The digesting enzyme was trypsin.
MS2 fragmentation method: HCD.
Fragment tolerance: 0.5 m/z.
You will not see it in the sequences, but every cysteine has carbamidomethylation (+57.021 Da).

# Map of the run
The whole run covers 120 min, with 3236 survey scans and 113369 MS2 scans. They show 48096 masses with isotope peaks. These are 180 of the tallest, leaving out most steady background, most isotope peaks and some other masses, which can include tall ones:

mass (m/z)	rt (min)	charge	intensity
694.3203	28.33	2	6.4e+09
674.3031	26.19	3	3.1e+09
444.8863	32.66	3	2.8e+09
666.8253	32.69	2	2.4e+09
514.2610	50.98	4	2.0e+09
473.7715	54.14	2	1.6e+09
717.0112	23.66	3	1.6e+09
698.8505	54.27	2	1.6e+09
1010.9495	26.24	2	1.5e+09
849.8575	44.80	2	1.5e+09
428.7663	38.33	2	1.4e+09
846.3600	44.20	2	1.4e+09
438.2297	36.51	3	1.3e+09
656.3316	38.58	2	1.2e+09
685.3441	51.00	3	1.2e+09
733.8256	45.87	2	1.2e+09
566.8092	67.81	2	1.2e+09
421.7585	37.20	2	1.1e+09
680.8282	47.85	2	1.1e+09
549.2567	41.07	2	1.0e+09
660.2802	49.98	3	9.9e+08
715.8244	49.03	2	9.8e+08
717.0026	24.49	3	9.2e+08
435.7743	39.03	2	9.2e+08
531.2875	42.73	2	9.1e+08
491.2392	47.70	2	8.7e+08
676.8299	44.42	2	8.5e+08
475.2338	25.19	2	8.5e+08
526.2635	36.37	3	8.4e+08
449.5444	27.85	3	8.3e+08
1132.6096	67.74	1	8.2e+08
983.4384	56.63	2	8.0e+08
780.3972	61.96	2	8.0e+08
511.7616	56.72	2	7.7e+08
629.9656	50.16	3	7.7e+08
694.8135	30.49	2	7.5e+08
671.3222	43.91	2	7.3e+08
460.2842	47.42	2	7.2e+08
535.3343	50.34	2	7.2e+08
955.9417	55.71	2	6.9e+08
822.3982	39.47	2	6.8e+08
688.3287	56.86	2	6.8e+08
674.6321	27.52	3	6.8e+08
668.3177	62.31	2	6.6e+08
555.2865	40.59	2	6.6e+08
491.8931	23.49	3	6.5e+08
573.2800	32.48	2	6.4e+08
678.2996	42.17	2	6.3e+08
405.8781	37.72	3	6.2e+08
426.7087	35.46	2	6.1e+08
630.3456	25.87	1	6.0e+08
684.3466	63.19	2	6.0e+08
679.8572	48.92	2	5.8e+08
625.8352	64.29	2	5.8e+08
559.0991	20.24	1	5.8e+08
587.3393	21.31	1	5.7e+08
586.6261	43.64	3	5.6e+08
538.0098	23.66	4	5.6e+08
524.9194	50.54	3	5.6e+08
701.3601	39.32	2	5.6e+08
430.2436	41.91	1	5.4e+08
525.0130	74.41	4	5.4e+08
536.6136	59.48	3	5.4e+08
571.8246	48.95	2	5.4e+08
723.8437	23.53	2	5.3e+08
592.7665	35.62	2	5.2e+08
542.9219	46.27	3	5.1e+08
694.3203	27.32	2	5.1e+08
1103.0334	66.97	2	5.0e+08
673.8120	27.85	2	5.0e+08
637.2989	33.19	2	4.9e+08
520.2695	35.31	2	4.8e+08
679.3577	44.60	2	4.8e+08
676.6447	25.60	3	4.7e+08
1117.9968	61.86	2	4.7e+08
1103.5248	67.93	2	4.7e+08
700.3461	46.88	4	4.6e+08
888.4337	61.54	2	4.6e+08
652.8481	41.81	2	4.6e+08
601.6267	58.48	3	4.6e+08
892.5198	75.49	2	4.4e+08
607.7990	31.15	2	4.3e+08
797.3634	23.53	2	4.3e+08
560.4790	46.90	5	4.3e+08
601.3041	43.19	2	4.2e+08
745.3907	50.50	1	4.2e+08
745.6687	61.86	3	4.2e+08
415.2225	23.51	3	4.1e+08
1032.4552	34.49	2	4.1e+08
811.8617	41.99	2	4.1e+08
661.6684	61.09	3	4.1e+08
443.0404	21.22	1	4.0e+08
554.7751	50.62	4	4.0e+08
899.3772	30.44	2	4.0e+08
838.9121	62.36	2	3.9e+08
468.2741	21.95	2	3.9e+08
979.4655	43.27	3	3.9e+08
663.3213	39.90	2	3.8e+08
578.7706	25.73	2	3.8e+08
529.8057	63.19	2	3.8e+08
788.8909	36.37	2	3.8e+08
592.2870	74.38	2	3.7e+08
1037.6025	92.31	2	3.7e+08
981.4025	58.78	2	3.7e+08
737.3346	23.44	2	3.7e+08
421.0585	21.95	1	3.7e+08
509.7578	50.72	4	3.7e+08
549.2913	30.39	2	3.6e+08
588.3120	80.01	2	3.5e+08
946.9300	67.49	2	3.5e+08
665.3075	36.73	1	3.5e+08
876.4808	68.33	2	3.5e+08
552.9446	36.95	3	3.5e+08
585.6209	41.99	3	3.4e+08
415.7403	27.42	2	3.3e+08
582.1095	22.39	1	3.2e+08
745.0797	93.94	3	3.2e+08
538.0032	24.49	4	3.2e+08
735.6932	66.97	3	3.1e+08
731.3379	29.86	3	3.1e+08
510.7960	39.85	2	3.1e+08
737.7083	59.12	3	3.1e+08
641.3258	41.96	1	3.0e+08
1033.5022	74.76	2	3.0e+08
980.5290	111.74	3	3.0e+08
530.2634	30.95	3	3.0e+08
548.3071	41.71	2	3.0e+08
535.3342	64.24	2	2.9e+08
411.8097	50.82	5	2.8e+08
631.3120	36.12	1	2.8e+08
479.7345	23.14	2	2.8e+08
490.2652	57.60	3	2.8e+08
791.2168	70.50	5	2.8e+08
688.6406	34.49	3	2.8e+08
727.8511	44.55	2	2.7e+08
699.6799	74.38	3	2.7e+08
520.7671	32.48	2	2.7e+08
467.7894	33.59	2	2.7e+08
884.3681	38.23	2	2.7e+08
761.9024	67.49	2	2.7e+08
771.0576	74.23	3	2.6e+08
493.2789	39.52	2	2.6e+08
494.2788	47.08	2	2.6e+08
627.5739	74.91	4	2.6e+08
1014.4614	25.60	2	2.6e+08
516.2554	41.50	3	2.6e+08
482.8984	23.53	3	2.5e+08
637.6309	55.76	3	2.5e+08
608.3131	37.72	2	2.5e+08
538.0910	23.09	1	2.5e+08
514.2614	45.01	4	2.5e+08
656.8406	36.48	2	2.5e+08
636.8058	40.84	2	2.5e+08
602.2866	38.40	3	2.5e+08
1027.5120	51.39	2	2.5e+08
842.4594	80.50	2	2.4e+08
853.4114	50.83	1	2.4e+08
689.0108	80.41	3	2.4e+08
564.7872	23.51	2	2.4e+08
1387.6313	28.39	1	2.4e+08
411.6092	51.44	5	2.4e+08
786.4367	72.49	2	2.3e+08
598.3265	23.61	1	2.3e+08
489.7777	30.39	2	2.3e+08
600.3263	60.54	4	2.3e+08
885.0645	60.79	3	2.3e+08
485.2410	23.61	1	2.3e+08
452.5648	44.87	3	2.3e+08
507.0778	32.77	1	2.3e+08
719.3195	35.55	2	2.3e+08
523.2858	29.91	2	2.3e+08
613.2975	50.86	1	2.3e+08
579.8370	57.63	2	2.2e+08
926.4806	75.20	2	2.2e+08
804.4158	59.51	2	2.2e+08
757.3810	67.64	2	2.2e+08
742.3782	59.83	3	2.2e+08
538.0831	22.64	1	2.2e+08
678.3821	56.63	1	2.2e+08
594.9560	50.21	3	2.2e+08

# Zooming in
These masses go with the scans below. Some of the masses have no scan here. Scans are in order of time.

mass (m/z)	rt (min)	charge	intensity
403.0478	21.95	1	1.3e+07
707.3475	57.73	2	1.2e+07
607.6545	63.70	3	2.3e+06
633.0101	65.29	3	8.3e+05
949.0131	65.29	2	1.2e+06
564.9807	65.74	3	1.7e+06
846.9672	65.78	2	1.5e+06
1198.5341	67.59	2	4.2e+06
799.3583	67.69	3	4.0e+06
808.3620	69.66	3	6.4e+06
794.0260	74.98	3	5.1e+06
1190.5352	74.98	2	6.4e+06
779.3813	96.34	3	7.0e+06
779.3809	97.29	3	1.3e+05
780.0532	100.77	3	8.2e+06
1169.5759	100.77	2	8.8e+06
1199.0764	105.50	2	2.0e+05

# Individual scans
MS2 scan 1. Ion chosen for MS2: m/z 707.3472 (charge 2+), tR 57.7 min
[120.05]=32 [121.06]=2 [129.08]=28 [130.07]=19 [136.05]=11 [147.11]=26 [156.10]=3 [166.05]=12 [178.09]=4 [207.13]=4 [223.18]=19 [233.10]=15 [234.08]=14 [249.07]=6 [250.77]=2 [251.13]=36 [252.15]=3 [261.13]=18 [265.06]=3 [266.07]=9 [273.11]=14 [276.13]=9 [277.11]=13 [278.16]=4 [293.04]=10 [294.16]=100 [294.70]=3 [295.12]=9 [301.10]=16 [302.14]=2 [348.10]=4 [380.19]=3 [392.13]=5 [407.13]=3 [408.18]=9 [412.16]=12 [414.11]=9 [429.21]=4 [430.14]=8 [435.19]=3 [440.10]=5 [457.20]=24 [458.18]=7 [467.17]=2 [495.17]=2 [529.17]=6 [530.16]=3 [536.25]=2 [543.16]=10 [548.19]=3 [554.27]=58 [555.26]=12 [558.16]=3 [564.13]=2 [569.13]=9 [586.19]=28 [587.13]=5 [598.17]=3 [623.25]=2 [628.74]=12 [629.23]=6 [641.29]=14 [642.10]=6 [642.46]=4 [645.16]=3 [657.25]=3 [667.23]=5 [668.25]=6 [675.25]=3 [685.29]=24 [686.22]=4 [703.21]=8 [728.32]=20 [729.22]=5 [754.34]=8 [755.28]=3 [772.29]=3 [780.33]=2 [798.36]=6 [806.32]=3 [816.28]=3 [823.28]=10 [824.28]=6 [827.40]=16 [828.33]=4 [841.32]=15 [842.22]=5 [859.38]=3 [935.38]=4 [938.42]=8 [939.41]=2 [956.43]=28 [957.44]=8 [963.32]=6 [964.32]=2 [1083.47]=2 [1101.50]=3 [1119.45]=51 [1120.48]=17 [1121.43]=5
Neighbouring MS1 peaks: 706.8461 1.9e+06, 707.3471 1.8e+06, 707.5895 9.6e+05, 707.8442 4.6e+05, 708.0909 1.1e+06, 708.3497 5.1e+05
Fragment ions: y1+ = 147.11; y2+ = 294.16; y8+ = 1119.45; b2+ = 295.12; b5+ = 641.29; b6+ = 827.40; y1-H2O+ = 129.08; y2-H2O+ = 276.13; b3-H2O+ = 348.10; b5-H2O+ = 623.25; b2-H2O+ or y2-NH3+ = 277.11; Imm-F = 120.05; Imm-Y = 136.05; b5+ isotope = 642.10; b6+ isotope = 828.33
Interpretation: MYAQFWRHFK
Match confidence: 0.65
Next best: something unlisted, probability 0.35

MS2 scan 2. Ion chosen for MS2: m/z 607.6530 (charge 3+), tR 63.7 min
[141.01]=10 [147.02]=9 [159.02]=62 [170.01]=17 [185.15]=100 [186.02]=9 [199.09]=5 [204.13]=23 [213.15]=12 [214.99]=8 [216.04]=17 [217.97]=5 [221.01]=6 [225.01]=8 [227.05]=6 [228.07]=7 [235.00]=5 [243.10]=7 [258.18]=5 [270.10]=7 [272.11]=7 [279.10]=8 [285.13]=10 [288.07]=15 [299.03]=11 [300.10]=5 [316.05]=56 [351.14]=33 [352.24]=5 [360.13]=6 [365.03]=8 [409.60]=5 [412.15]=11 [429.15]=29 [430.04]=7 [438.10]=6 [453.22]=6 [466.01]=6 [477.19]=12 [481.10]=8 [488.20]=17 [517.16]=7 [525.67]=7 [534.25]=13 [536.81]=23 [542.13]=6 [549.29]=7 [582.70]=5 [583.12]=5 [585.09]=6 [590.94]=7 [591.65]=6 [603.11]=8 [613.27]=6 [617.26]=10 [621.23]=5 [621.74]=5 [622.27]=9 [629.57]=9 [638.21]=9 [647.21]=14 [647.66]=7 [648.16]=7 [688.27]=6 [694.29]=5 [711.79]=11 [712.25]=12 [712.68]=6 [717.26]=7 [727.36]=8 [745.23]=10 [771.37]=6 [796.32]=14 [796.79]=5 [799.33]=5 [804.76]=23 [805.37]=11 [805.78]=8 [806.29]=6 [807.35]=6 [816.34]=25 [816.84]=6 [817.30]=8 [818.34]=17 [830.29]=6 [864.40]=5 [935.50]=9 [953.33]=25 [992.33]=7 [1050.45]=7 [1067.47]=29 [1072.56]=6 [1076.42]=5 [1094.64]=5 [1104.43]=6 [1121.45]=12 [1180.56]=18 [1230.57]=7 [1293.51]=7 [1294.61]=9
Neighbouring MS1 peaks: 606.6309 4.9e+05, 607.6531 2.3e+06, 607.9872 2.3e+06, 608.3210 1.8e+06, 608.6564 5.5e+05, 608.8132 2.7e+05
Fragment ions: y1+ = 147.02; y2+ = 204.13; y3+ = 351.14; y4+ = 488.20; y5+ = 617.26; y6+ = 745.23; y7+ = 816.34; y8+ = 953.33; y8++ = 477.19; y9+ = 1067.47; y9++ = 534.25; y10+ = 1180.56; y10++ = 590.94; y11++ = 647.21; y12++ = 712.25; y13++ = 804.76; b2+ = 213.15; b10++ = 603.11; y7-NH3+ = 799.33; y9-NH3+ = 1050.45; a2+ = 185.15; Imm-W = 159.02; y3+ isotope = 352.24
Interpretation: VIWELLNHAQEHFGK
Match confidence: 0.99

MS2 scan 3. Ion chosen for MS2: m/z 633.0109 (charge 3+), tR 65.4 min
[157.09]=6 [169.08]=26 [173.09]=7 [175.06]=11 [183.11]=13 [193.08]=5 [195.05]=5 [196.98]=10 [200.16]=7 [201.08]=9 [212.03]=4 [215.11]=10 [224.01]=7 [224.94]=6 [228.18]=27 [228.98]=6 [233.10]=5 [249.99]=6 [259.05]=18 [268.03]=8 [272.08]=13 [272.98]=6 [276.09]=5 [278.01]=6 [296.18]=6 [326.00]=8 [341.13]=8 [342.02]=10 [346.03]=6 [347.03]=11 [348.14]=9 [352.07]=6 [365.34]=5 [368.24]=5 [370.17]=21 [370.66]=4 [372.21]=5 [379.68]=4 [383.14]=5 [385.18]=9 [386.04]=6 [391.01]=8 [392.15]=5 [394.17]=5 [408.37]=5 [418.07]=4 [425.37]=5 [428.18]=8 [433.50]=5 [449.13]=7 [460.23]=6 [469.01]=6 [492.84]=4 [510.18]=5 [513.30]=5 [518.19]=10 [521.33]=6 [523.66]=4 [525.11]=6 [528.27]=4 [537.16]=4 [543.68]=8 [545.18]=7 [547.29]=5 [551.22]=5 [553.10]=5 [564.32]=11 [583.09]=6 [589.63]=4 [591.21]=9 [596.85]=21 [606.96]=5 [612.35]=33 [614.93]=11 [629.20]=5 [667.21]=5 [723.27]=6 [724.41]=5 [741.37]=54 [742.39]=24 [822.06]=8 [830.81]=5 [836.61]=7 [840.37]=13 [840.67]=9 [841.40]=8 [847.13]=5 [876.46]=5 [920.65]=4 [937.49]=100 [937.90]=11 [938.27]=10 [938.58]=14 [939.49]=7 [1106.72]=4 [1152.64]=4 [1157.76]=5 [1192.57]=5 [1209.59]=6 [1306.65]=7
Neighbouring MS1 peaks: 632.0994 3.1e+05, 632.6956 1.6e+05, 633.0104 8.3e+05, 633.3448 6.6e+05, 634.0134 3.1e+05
Fragment ions: y1+ = 175.06; y2+ = 272.08; y3+ = 385.18; y4+ = 513.30; y5+ = 612.35; y6+ = 741.37; y7+ = 840.37; y8+ = 937.49; y11+ = 1209.59; y12+ = 1306.65; b2+ = 228.18; b5+ = 591.21; y1-H2O+ = 157.09; a2+ = 200.16; y6+ isotope = 742.39
Interpretation: LNYSLPSGQPVEVQLPR
Match confidence: 0.99

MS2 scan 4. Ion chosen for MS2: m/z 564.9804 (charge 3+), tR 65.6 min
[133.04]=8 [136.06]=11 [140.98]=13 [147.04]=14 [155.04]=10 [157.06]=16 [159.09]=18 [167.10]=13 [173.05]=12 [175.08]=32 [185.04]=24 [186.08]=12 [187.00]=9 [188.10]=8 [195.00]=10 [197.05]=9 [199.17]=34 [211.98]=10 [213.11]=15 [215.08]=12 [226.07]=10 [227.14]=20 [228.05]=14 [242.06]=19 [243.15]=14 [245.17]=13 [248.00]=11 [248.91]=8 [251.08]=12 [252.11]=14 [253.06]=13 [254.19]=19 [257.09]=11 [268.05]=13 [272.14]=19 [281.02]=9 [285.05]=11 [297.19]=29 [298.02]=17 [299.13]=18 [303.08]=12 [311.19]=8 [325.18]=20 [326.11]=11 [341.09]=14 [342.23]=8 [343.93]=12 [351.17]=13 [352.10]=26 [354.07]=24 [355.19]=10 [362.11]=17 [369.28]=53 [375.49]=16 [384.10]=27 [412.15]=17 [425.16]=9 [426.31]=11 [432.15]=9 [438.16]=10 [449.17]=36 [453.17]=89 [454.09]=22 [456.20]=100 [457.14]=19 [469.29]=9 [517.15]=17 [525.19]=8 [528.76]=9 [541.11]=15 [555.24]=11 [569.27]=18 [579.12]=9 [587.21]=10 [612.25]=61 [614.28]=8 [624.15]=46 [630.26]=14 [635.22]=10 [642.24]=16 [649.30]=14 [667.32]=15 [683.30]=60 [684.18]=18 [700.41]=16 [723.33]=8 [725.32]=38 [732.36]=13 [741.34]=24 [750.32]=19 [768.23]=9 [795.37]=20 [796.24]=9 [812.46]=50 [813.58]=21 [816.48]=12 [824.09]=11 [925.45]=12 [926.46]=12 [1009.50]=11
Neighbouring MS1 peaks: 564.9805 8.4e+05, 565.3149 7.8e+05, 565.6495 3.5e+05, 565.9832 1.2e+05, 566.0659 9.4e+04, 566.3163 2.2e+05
Fragment ions: y1+ = 175.08; y2+ = 272.14; y3+ = 369.28; y4+ = 456.20; y5+ = 569.27; y6+ = 683.30; y7+ = 812.46; y8+ = 925.45; b3+ = 297.19; b4+ = 354.07; b5+ = 453.17; b7+ = 667.32; b7-H2O+ = 649.30; b5+ isotope = 454.09; y4+ isotope = 457.14; y6+ isotope = 684.18; y7+ isotope = 813.58
Interpretation: PAQGVITTLENISPPR
Match confidence: 0.99

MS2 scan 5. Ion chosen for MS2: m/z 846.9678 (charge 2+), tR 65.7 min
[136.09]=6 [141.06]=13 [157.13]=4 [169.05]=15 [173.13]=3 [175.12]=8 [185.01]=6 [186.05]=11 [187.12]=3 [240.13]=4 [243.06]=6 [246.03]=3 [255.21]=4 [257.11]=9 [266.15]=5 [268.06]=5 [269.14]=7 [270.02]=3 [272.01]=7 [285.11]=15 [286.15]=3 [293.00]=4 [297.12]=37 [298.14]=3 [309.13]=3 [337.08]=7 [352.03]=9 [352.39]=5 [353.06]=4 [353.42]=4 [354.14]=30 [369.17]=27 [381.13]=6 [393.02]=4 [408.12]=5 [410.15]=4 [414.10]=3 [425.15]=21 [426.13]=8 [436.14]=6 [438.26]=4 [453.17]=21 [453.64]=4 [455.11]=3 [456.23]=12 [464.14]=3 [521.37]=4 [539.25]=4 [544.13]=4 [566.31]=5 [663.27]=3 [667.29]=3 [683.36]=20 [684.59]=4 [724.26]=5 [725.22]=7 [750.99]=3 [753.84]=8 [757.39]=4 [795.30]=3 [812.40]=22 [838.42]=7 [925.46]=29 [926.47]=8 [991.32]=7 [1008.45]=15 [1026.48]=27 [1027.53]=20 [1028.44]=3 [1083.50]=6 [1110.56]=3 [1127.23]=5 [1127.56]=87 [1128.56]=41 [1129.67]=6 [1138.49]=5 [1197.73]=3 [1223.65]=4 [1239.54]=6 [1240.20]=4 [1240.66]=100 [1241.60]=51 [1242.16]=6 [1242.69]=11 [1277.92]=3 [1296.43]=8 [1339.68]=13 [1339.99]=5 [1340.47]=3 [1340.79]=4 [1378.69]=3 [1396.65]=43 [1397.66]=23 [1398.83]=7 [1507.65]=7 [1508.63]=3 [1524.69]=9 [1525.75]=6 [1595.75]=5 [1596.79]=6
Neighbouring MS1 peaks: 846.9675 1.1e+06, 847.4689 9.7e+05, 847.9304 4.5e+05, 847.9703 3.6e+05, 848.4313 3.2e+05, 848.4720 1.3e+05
Same neutral mass as scan 4, in a different charge state and at about the same time. Recurring here: that scan's b7+, y1+, y2+, y3+, y4+, y6+, y7+ and y8+.
Fragment ions: y1+ = 175.12; y2+ = 272.01; y3+ = 369.17; y4+ = 456.23; y6+ = 683.36; y7+ = 812.40; y8+ = 925.46; y9+ = 1026.48; y10+ = 1127.56; y11+ = 1240.66; y12+ = 1339.68; y13+ = 1396.65; y14+ = 1524.69; y15+ = 1595.75; b2+ = 169.05; b3+ = 297.12; b4+ = 354.14; b5+ = 453.17; b6+ = 566.31; b7+ = 667.29; y1-H2O+ = 157.13; y4-H2O+ = 438.26; y7-NH3+ = 795.30; y9-H2O+ = 1008.45; y10-NH3+ = 1110.56; y11-NH3+ = 1223.65; y13-H2O+ = 1378.69; b4-NH3+ = 337.08; b5-NH3+ = 436.14; a2+ = 141.06; a3+ = 269.14; a5+ = 425.15; y8+ isotope = 926.47; y9+ isotope = 1027.53; y10+ isotope = 1128.56; y11+ isotope = 1241.60; y13+ isotope = 1397.66; y14+ isotope = 1525.75; y15+ isotope = 1596.79
Interpretation: PAQGVITTLENISPPR
Match confidence: 0.99

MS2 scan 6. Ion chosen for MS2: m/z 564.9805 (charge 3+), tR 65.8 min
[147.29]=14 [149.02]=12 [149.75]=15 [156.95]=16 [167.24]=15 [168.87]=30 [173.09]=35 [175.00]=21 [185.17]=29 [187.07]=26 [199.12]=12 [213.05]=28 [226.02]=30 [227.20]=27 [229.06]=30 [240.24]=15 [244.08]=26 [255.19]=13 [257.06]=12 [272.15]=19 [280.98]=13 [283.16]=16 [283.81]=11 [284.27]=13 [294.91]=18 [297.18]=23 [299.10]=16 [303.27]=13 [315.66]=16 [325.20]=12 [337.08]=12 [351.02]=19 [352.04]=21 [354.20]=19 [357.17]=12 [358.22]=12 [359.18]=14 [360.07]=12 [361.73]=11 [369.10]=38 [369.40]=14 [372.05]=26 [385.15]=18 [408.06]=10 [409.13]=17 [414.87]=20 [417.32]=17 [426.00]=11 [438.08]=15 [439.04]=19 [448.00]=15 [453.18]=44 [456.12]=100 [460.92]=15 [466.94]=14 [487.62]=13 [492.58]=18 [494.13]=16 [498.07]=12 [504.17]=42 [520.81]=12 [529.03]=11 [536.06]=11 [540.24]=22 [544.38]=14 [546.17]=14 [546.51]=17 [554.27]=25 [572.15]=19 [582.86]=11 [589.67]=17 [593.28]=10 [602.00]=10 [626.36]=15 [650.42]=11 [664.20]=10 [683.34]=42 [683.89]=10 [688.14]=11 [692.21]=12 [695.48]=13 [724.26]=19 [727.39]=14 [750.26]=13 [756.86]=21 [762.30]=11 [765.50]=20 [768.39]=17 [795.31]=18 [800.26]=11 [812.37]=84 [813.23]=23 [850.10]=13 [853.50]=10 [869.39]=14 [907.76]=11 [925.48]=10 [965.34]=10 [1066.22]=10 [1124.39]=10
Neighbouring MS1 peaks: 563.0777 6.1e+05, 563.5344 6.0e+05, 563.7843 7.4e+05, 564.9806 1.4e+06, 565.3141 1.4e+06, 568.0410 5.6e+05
Same precursor as scan 4 and at about the same time. The peaks in common include that scan's b5+, y1+, y2+, y3+, y4+, y6+, y7+ and y8+.
Fragment ions: y1+ = 175.00; y2+ = 272.15; y3+ = 369.10; y4+ = 456.12; y6+ = 683.34; y7+ = 812.37; y8+ = 925.48; b2+ = 168.87; b5+ = 453.18; b8+ = 768.39; y7-NH3+ = 795.31; b4-NH3+ = 337.08; y7+ isotope = 813.23
Interpretation: PAQGVITTLENISPPR
Match confidence: 0.99

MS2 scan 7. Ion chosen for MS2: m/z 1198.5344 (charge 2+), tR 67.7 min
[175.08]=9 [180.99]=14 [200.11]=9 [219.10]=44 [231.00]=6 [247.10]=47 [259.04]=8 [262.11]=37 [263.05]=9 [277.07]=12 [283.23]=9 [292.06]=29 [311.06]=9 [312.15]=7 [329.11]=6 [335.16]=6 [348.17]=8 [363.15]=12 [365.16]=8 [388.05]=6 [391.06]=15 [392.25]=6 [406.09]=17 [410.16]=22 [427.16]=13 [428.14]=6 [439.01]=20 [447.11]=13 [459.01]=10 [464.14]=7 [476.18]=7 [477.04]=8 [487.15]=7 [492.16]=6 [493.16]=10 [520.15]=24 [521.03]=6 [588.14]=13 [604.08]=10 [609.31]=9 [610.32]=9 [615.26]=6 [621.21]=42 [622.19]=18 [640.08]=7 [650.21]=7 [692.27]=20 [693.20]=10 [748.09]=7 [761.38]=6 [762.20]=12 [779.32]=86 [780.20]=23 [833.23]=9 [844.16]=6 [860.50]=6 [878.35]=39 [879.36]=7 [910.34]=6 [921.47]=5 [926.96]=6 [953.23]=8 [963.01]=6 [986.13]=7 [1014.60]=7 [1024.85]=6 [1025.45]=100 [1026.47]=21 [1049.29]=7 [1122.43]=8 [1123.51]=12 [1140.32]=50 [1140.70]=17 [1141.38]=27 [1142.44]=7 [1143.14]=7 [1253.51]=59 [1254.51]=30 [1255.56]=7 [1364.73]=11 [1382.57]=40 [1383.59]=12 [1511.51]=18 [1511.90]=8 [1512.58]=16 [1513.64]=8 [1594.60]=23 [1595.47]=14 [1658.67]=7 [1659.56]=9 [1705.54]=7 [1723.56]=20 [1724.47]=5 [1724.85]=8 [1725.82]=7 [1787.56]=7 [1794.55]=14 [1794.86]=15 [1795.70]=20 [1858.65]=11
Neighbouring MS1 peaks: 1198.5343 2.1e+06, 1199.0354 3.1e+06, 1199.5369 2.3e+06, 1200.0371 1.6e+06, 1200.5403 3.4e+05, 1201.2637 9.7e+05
Fragment ions: y1+ = 175.08; y2+ = 262.11; y3+ = 391.06; y5+ = 621.21; y6+ = 692.27; y7+ = 779.32; y8+ = 878.35; y9+ = 1025.45; y10+ = 1140.32; y11+ = 1253.51; y12+ = 1382.57; y13+ = 1511.51; y14+ = 1658.67; y15+ = 1787.56; y16+ = 1858.65; b2+ = 247.10; b3+ = 410.16; b5+ = 609.31; y7-H2O+ = 761.38; y7-NH3+ = 762.20; y10-H2O+ = 1122.43; y10-NH3+ = 1123.51; a2+ = 219.10; y4+ or b4-H2O+ = 520.15; y5+ isotope = 622.19; y6+ isotope = 693.20; y7+ isotope = 780.20; y8+ isotope = 879.36; y9+ isotope = 1026.47; y11+ isotope = 1254.51; y12+ isotope = 1383.59
Interpretation: VFYQAEM[Oxidation]EELDFVSATEESR
Match confidence: 0.99

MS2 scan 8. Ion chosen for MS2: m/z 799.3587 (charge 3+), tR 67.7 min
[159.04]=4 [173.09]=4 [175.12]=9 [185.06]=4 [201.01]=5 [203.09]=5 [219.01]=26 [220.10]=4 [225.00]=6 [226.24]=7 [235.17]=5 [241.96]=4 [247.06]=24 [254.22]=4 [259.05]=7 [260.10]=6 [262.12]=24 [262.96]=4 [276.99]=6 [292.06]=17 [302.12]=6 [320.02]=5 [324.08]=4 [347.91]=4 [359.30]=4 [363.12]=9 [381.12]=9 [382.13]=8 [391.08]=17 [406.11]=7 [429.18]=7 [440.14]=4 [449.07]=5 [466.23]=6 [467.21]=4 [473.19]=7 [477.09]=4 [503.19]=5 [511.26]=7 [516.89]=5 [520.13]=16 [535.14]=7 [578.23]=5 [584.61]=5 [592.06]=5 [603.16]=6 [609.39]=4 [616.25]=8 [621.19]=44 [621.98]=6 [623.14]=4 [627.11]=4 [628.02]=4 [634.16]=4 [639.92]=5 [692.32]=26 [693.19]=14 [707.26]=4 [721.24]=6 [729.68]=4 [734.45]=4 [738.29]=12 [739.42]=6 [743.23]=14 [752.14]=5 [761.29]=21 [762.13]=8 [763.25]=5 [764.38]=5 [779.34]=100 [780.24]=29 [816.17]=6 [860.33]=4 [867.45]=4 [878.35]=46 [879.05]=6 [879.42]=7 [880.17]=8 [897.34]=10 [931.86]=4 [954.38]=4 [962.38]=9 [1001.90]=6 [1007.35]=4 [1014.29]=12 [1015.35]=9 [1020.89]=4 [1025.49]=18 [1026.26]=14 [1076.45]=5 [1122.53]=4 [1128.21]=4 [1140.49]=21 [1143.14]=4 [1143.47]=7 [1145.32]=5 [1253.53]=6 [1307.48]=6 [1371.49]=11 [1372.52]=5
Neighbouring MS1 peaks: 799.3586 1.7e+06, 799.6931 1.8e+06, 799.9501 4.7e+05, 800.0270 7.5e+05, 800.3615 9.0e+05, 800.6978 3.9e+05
The same neutral mass as scan 7, at another charge and at about the same time. Recurring here: scan 7's y3+, y5+, y6+, y7+, y8+, y9+, y10+ and y11+.
Fragment ions: y1+ = 175.12; y2+ = 262.12; y3+ = 391.08; y4+ = 520.13; y5+ = 621.19; y6+ = 692.32; y7+ = 779.34; y8+ = 878.35; y9+ = 1025.49; y10+ = 1140.49; y11+ = 1253.53; b2+ = 247.06; b5+ = 609.39; b6+ = 738.29; b8+ = 1014.29; b9+ = 1143.47; b11+ = 1371.49; y4-NH3+ = 503.19; y7-H2O+ = 761.29; y8-H2O+ = 860.33; b6-NH3+ = 721.24; a2+ = 219.01; y6+ isotope = 693.19; b6+ isotope = 739.42; y7-H2O+ isotope = 762.13; y7+ isotope = 780.24; b8+ isotope = 1015.35; b11+ isotope = 1372.52
Interpretation: VFYQAEM[Oxidation]EELDFVSATEESR
Match confidence: 0.99

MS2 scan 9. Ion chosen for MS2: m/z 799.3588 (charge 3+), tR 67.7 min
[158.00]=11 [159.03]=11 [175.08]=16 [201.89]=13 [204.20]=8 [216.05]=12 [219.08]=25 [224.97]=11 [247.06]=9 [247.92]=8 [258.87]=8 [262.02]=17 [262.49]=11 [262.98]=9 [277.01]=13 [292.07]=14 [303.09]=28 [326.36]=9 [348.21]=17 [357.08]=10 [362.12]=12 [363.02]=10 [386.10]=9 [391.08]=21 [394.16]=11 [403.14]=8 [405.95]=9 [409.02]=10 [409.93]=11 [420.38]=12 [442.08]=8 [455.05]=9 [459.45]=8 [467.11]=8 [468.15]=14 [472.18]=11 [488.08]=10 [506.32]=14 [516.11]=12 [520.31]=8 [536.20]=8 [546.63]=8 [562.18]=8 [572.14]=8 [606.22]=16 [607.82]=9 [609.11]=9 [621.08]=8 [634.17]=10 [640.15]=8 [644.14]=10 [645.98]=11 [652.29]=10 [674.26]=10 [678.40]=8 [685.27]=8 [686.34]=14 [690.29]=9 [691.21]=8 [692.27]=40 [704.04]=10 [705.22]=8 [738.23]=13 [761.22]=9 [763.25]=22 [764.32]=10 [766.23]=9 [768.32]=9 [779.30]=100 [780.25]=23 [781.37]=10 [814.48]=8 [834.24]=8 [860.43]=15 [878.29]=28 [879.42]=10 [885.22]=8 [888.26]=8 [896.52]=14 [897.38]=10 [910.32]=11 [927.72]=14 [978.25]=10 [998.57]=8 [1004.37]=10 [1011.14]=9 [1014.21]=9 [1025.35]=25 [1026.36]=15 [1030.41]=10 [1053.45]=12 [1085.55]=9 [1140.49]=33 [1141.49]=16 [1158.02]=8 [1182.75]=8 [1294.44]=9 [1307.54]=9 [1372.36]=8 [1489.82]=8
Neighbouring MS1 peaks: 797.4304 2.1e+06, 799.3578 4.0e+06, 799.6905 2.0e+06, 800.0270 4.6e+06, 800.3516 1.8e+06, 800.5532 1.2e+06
The same precursor as scan 8 and at about the same time. Recurring here: that scan's y2+, y3+, y5+, y6+, y7+, y8+, y9+ and y10+.
Fragment ions: y1+ = 175.08; y2+ = 262.02; y3+ = 391.08; y5+ = 621.08; y6+ = 692.27; y7+ = 779.30; y8+ = 878.29; y9+ = 1025.35; y10+ = 1140.49; b2+ = 247.06; b5+ = 609.11; b6+ = 738.23; b7+ = 885.22; b9++ = 572.14; b11++ = 686.34; b15++ = 888.26; y1-NH3+ = 158.00; y7-H2O+ = 761.22; a2+ = 219.08; y7+ isotope = 780.25; y8+ isotope = 879.42; y9+ isotope = 1026.36; y10+ isotope = 1141.49
Interpretation: VFYQAEM[Oxidation]EELDFVSATEESR
Match confidence: 0.99

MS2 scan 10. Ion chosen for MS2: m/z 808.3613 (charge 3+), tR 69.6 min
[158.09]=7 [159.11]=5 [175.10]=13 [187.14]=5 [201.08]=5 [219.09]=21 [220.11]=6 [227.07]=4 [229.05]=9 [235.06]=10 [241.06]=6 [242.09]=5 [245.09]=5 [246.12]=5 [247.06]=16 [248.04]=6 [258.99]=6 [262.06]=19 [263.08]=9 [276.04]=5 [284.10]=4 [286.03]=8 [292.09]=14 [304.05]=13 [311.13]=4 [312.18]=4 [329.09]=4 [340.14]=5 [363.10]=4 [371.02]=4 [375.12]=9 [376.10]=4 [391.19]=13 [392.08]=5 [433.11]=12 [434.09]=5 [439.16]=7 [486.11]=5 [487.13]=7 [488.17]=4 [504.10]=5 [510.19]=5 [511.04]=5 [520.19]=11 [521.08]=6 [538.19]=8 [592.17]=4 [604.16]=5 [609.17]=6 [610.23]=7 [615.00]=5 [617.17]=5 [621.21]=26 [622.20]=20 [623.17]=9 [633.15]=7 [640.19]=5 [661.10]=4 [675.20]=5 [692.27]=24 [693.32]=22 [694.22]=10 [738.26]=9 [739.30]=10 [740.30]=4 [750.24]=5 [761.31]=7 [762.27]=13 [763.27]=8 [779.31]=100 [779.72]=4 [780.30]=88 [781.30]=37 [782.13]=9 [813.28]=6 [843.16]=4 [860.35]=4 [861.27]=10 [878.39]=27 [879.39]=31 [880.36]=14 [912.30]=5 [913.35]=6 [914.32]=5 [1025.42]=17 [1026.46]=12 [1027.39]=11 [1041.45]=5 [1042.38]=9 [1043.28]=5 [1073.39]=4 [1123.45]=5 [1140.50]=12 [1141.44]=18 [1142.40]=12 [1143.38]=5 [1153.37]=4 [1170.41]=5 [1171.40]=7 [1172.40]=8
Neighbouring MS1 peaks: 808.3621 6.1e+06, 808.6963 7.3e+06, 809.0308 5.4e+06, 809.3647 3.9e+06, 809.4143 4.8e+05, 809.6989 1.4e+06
Fragment ions: none made
Interpretation: none found

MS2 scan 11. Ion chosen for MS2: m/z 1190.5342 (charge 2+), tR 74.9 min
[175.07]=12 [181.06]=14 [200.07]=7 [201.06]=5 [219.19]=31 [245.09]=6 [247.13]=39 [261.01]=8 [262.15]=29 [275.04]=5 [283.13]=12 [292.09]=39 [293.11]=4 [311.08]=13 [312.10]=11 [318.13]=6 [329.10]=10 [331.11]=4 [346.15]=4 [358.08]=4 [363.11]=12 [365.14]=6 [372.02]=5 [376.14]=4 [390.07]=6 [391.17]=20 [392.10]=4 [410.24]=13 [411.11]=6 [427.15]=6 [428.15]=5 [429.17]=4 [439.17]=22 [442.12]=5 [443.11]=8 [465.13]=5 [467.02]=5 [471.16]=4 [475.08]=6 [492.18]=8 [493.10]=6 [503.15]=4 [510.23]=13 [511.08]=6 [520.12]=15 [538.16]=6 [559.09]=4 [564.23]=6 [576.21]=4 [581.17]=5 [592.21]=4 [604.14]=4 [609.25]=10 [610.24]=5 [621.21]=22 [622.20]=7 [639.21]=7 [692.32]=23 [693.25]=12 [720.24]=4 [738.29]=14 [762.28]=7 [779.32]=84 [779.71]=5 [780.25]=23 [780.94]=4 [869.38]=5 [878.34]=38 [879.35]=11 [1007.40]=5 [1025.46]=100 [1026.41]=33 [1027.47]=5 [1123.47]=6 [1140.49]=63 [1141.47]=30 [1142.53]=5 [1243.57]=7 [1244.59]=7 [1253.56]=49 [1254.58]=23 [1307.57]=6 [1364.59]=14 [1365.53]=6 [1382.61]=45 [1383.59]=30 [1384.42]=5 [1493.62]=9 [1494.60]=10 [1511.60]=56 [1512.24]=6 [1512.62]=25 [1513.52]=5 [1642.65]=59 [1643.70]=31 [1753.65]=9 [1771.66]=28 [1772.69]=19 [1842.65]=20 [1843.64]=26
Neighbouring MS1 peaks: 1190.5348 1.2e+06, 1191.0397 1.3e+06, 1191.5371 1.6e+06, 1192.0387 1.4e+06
Compared with scan 7, the neutral mass is about 16.00 Da lighter. Shared peaks include that scan's y6+, y7+, y8+, y9+, y10+, y11+, y12+ and y13+. Moved by the same mass: scan 7's y14+ to 1642.65, y15+ to 1771.66.
Fragment ions: y1+ = 175.07; y2+ = 262.15; y3+ = 391.17; y5+ = 621.21; y6+ = 692.32; y7+ = 779.32; y8+ = 878.34; y9+ = 1025.46; y10+ = 1140.49; y11+ = 1253.56; y12+ = 1382.61; y13+ = 1511.60; y14+ = 1642.65; y15+ = 1771.66; b2+ = 247.13; b3+ = 410.24; b4+ = 538.16; b5+ = 609.25; b6+ = 738.29; b7+ = 869.38; y2-NH3+ = 245.09; y4-NH3+ = 503.15; y5-NH3+ = 604.14; y7-NH3+ = 762.28; y9-H2O+ = 1007.40; y10-NH3+ = 1123.47; y12-H2O+ = 1364.59; y13-H2O+ = 1493.62; y13-NH3+ = 1494.60; y15-H2O+ = 1753.65; b5-NH3+ = 592.21; b6-H2O+ = 720.24; a2+ = 219.19; a4+ = 510.23; y4+ or b4-H2O+ = 520.12; y16+ or b16-H2O+ = 1842.65; b5+ isotope = 610.24; y5+ isotope = 622.20; y6+ isotope = 693.25; y8+ isotope = 879.35; y9+ isotope = 1026.41; y10+ isotope = 1141.47; y11+ isotope = 1254.58; y12+ isotope = 1383.59; y14+ isotope = 1643.70; y15+ isotope = 1772.69
Interpretation: VFYQAEMEELDFVSATEESR
Match confidence: 0.99

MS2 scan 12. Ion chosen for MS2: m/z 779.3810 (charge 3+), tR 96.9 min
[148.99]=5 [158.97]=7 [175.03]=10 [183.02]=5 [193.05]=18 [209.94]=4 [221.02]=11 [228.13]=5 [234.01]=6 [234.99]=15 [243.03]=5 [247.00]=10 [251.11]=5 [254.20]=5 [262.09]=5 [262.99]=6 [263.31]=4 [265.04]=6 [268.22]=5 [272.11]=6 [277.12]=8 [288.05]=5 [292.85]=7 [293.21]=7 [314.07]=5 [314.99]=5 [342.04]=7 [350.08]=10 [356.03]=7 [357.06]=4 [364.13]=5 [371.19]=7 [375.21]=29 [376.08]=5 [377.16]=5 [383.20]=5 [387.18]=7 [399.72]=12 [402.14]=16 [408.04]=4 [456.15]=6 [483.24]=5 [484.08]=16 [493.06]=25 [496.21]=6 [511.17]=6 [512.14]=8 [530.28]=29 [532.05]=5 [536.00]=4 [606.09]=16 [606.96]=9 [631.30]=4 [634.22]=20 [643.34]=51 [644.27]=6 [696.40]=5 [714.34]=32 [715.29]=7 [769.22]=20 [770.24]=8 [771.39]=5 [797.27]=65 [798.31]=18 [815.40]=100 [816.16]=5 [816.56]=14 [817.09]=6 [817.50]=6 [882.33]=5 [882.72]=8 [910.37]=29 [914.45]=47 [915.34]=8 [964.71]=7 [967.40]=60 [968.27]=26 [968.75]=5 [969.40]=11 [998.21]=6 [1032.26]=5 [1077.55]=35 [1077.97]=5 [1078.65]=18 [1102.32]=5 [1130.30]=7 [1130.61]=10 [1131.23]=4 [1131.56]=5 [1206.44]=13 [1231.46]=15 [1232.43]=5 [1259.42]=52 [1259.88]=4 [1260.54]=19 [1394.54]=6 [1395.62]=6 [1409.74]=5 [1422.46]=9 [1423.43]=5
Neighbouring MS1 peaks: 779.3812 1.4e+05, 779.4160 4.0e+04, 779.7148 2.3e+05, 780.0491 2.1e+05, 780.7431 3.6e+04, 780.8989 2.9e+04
Fragment ions: y1+ = 175.03; y3+ = 402.14; y4+ = 530.28; y5+ = 643.34; y6+ = 714.34; y7+ = 815.40; y8+ = 914.45; y9+ = 1077.55; b5+ = 634.22; b6+ = 797.27; b7+ = 910.37; b8+ = 967.40; b10+ = 1259.42; b11+ = 1422.46; y6-H2O+ = 696.40; a3+ = 364.13; a4+ = 493.06; a6+ = 769.22; y5+ isotope = 644.27; y6+ isotope = 715.29; b6+ isotope = 798.31; y8+ isotope = 915.34; b8+ isotope = 968.27; b11+ isotope = 1423.43
Interpretation: M[Oxidation]D[Dehydrated]FELYLGYEYVTALQNLR
Match confidence: 0.55
Next best: M[Oxidation]DFE[Dehydrated]LYLGYEYVTALQNLR, probability 0.35; something unlisted, probability 0.10

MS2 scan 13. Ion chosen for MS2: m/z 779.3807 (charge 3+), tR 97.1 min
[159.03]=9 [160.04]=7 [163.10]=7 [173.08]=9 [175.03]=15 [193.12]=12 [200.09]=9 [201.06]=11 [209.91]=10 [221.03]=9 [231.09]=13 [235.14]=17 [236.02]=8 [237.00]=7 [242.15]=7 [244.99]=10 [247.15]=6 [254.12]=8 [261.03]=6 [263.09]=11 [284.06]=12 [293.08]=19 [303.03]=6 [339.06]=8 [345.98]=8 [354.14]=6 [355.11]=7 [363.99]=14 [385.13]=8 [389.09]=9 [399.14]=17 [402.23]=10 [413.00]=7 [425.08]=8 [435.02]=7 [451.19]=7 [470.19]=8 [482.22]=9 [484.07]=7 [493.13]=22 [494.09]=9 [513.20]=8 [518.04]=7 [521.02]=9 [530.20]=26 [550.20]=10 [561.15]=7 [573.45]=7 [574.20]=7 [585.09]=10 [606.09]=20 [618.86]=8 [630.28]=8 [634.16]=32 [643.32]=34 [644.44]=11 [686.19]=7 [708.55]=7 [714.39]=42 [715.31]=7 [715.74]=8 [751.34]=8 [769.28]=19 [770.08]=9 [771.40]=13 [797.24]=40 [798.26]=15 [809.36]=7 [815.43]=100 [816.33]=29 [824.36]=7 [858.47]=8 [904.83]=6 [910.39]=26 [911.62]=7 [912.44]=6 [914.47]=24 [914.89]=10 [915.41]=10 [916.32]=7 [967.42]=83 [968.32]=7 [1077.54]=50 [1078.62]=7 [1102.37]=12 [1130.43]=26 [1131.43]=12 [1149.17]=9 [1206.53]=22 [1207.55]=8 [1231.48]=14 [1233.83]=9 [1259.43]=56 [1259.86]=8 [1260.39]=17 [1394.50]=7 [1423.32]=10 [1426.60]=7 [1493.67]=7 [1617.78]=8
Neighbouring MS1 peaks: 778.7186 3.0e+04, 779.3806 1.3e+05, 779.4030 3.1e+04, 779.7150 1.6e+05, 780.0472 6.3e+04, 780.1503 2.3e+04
Fragment ions: y1+ = 175.03; y3+ = 402.23; y4+ = 530.20; y5+ = 643.32; y6+ = 714.39; y7+ = 815.43; y8+ = 914.47; y9+ = 1077.54; y10+ = 1206.53; y12+ = 1426.60; b2+ = 244.99; b4+ = 521.02; b5+ = 634.16; b6+ = 797.24; b7+ = 910.39; b8+ = 967.42; b9+ = 1130.43; b10+ = 1259.43; b10++ = 630.28; y3-NH3+ = 385.13; y4-NH3+ = 513.20; a3+ = 363.99; a4+ = 493.13; a6+ = 769.28; y5+ isotope = 644.44; y6+ isotope = 715.31; b6+ isotope = 798.26; y7+ isotope = 816.33; b8+ isotope = 968.32; y9+ isotope = 1078.62; b9+ isotope = 1131.43; y10+ isotope = 1207.55
Interpretation: M[Oxidation]D[Dehydrated]FELYLGYEYVTALQNLR
Match confidence: 0.50
Next best: M[Oxidation]DFE[Dehydrated]LYLGYEYVTALQNLR, probability 0.40

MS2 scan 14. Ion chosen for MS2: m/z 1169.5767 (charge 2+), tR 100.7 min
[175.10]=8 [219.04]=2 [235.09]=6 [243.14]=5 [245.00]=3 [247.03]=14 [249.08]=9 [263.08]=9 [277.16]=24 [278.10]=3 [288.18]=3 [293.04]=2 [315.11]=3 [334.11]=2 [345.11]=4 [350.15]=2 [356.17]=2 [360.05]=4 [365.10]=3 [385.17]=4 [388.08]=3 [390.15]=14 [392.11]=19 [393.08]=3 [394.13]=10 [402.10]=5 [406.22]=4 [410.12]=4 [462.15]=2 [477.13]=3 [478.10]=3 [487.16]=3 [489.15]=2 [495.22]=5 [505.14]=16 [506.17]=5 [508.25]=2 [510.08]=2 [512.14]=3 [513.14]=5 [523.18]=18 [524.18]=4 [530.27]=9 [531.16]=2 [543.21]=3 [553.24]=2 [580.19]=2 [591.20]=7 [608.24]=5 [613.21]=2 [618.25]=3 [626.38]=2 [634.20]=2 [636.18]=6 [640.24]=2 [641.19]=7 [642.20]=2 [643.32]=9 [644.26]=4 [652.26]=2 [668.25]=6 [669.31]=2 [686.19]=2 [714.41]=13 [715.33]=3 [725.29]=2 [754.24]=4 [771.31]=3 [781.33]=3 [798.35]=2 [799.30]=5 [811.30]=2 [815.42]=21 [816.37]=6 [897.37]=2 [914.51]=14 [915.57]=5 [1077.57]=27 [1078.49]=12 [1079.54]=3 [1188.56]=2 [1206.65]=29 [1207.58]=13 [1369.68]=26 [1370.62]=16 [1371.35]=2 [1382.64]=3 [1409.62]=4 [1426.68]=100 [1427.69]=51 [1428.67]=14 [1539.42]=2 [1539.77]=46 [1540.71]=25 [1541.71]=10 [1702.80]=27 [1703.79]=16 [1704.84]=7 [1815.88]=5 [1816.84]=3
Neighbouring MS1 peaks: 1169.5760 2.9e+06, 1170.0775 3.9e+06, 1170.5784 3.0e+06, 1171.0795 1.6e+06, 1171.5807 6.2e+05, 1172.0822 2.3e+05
Fragment ions: y1+ = 175.10; y2+ = 288.18; y3+ = 402.10; y4+ = 530.27; y5+ = 643.32; y6+ = 714.41; y7+ = 815.42; y8+ = 914.51; y9+ = 1077.57; y10+ = 1206.65; y11+ = 1369.68; y12+ = 1426.68; y13+ = 1539.77; y14+ = 1702.80; y15+ = 1815.88; b2+ = 247.03; b3+ = 394.13; b4+ = 523.18; b5+ = 636.18; b6+ = 799.30; y3-NH3+ = 385.17; y5-NH3+ = 626.38; y7-NH3+ = 798.35; y10-H2O+ = 1188.56; y12-NH3+ = 1409.62; b4-H2O+ = 505.14; b5-H2O+ = 618.25; b6-H2O+ = 781.33; a2+ = 219.04; a4+ = 495.22; a5+ = 608.24; a6+ = 771.31; b4+ isotope = 524.18; y4+ isotope = 531.16; y5+ isotope = 644.26; y6+ isotope = 715.33; y7+ isotope = 816.37; y8+ isotope = 915.57; y9+ isotope = 1078.49; y10+ isotope = 1207.58; y11+ isotope = 1370.62; y12+ isotope = 1427.69; y13+ isotope = 1540.71; y14+ isotope = 1703.79; y15+ isotope = 1816.84
Interpretation: MDFELYLGYEYVTALQNLR
Match confidence: 0.99

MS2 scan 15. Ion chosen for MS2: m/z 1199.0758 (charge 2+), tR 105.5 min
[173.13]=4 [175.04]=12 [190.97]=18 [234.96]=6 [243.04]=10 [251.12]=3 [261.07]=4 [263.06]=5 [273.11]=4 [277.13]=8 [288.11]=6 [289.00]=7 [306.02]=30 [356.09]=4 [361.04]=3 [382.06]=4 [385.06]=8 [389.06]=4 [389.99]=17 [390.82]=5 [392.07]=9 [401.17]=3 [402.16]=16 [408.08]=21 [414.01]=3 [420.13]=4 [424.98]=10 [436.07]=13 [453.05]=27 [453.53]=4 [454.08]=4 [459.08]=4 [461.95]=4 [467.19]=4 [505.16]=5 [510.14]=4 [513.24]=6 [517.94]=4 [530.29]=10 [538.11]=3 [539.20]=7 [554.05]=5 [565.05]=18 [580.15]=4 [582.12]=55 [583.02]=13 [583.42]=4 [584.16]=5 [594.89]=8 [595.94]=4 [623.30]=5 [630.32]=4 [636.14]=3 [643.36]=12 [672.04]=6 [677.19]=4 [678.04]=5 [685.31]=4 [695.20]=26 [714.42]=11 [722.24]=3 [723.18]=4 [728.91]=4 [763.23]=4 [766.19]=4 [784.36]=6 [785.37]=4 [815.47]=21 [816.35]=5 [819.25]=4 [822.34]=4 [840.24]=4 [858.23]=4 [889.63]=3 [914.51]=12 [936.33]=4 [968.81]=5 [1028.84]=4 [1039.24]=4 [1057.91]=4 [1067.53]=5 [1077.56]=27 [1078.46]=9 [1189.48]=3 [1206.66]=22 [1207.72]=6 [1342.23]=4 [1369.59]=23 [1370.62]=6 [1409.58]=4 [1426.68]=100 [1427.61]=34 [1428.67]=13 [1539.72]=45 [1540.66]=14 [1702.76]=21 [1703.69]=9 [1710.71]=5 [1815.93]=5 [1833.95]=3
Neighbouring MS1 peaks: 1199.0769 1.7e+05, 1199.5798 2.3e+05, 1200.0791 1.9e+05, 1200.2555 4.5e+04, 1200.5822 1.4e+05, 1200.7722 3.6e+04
Against scan 14, this peptide measures about 59.00 Da heavier. Recurring here: that scan's y8+, y9+, y10+, y11+, y12+, y13+, y14+ and y15+. Shifted by that mass: that scan's b2+ to 306.02, b3+ to 453.05, b4+ to 582.12, b5+ to 695.20, b6+ to 858.23.
Fragment ions: y1+ = 175.04; y2+ = 288.11; y3+ = 402.16; y4+ = 530.29; y5+ = 643.36; y6+ = 714.42; y7+ = 815.47; y8+ = 914.51; y9+ = 1077.56; y9++ = 539.20; y10+ = 1206.66; y11+ = 1369.59; y11++ = 685.31; y12+ = 1426.68; y13+ = 1539.72; y14+ = 1702.76; y15+ = 1815.93; b1+ = 190.97; b2+ = 306.02; b3+ = 453.05; b4+ = 582.12; b5+ = 695.20; b6+ = 858.23; y3-NH3+ = 385.06; y4-NH3+ = 513.24; y10-H2O++ = 594.89; y12-NH3+ = 1409.58; b2-NH3+ = 289.00; b3-NH3+ = 436.07; b4-NH3+ = 565.05; b5-H2O+ = 677.19; b6-H2O+ = 840.24; a3+ = 424.98; a4+ = 554.05; b4+ isotope = 583.02; y7+ isotope = 816.35; y9+ isotope = 1078.46; y10+ isotope = 1207.72; y11+ isotope = 1370.62; y12+ isotope = 1427.61; y13+ isotope = 1540.66; y14+ isotope = 1703.69
Interpretation: [Carbamyl]-M[Oxidation]DFELYLGYEYVTALQNLR
Match confidence: 0.90

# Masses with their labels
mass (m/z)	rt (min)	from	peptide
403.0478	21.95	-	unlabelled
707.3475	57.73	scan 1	MYAQFWRHFK (uncertain)
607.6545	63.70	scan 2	VIWELLNHAQEHFGK
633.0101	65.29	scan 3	LNYSLPSGQPVEVQLPR
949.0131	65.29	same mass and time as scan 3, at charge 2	LNYSLPSGQPVEVQLPR
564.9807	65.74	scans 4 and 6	PAQGVITTLENISPPR
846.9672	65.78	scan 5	PAQGVITTLENISPPR
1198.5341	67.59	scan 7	VFYQAEM[Oxidation]EELDFVSATEESR
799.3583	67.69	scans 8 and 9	VFYQAEM[Oxidation]EELDFVSATEESR
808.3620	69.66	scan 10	unlabelled
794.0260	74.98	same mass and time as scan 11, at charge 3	VFYQAEMEELDFVSATEESR
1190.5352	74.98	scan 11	VFYQAEMEELDFVSATEESR
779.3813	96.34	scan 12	M[Oxidation]D[Dehydrated]FELYLGYEYVTALQNLR (site uncertain)
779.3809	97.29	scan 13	M[Oxidation]D[Dehydrated]FELYLGYEYVTALQNLR (site uncertain)
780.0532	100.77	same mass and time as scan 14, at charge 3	MDFELYLGYEYVTALQNLR
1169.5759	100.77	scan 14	MDFELYLGYEYVTALQNLR
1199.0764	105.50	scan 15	[Carbamyl]-M[Oxidation]DFELYLGYEYVTALQNLR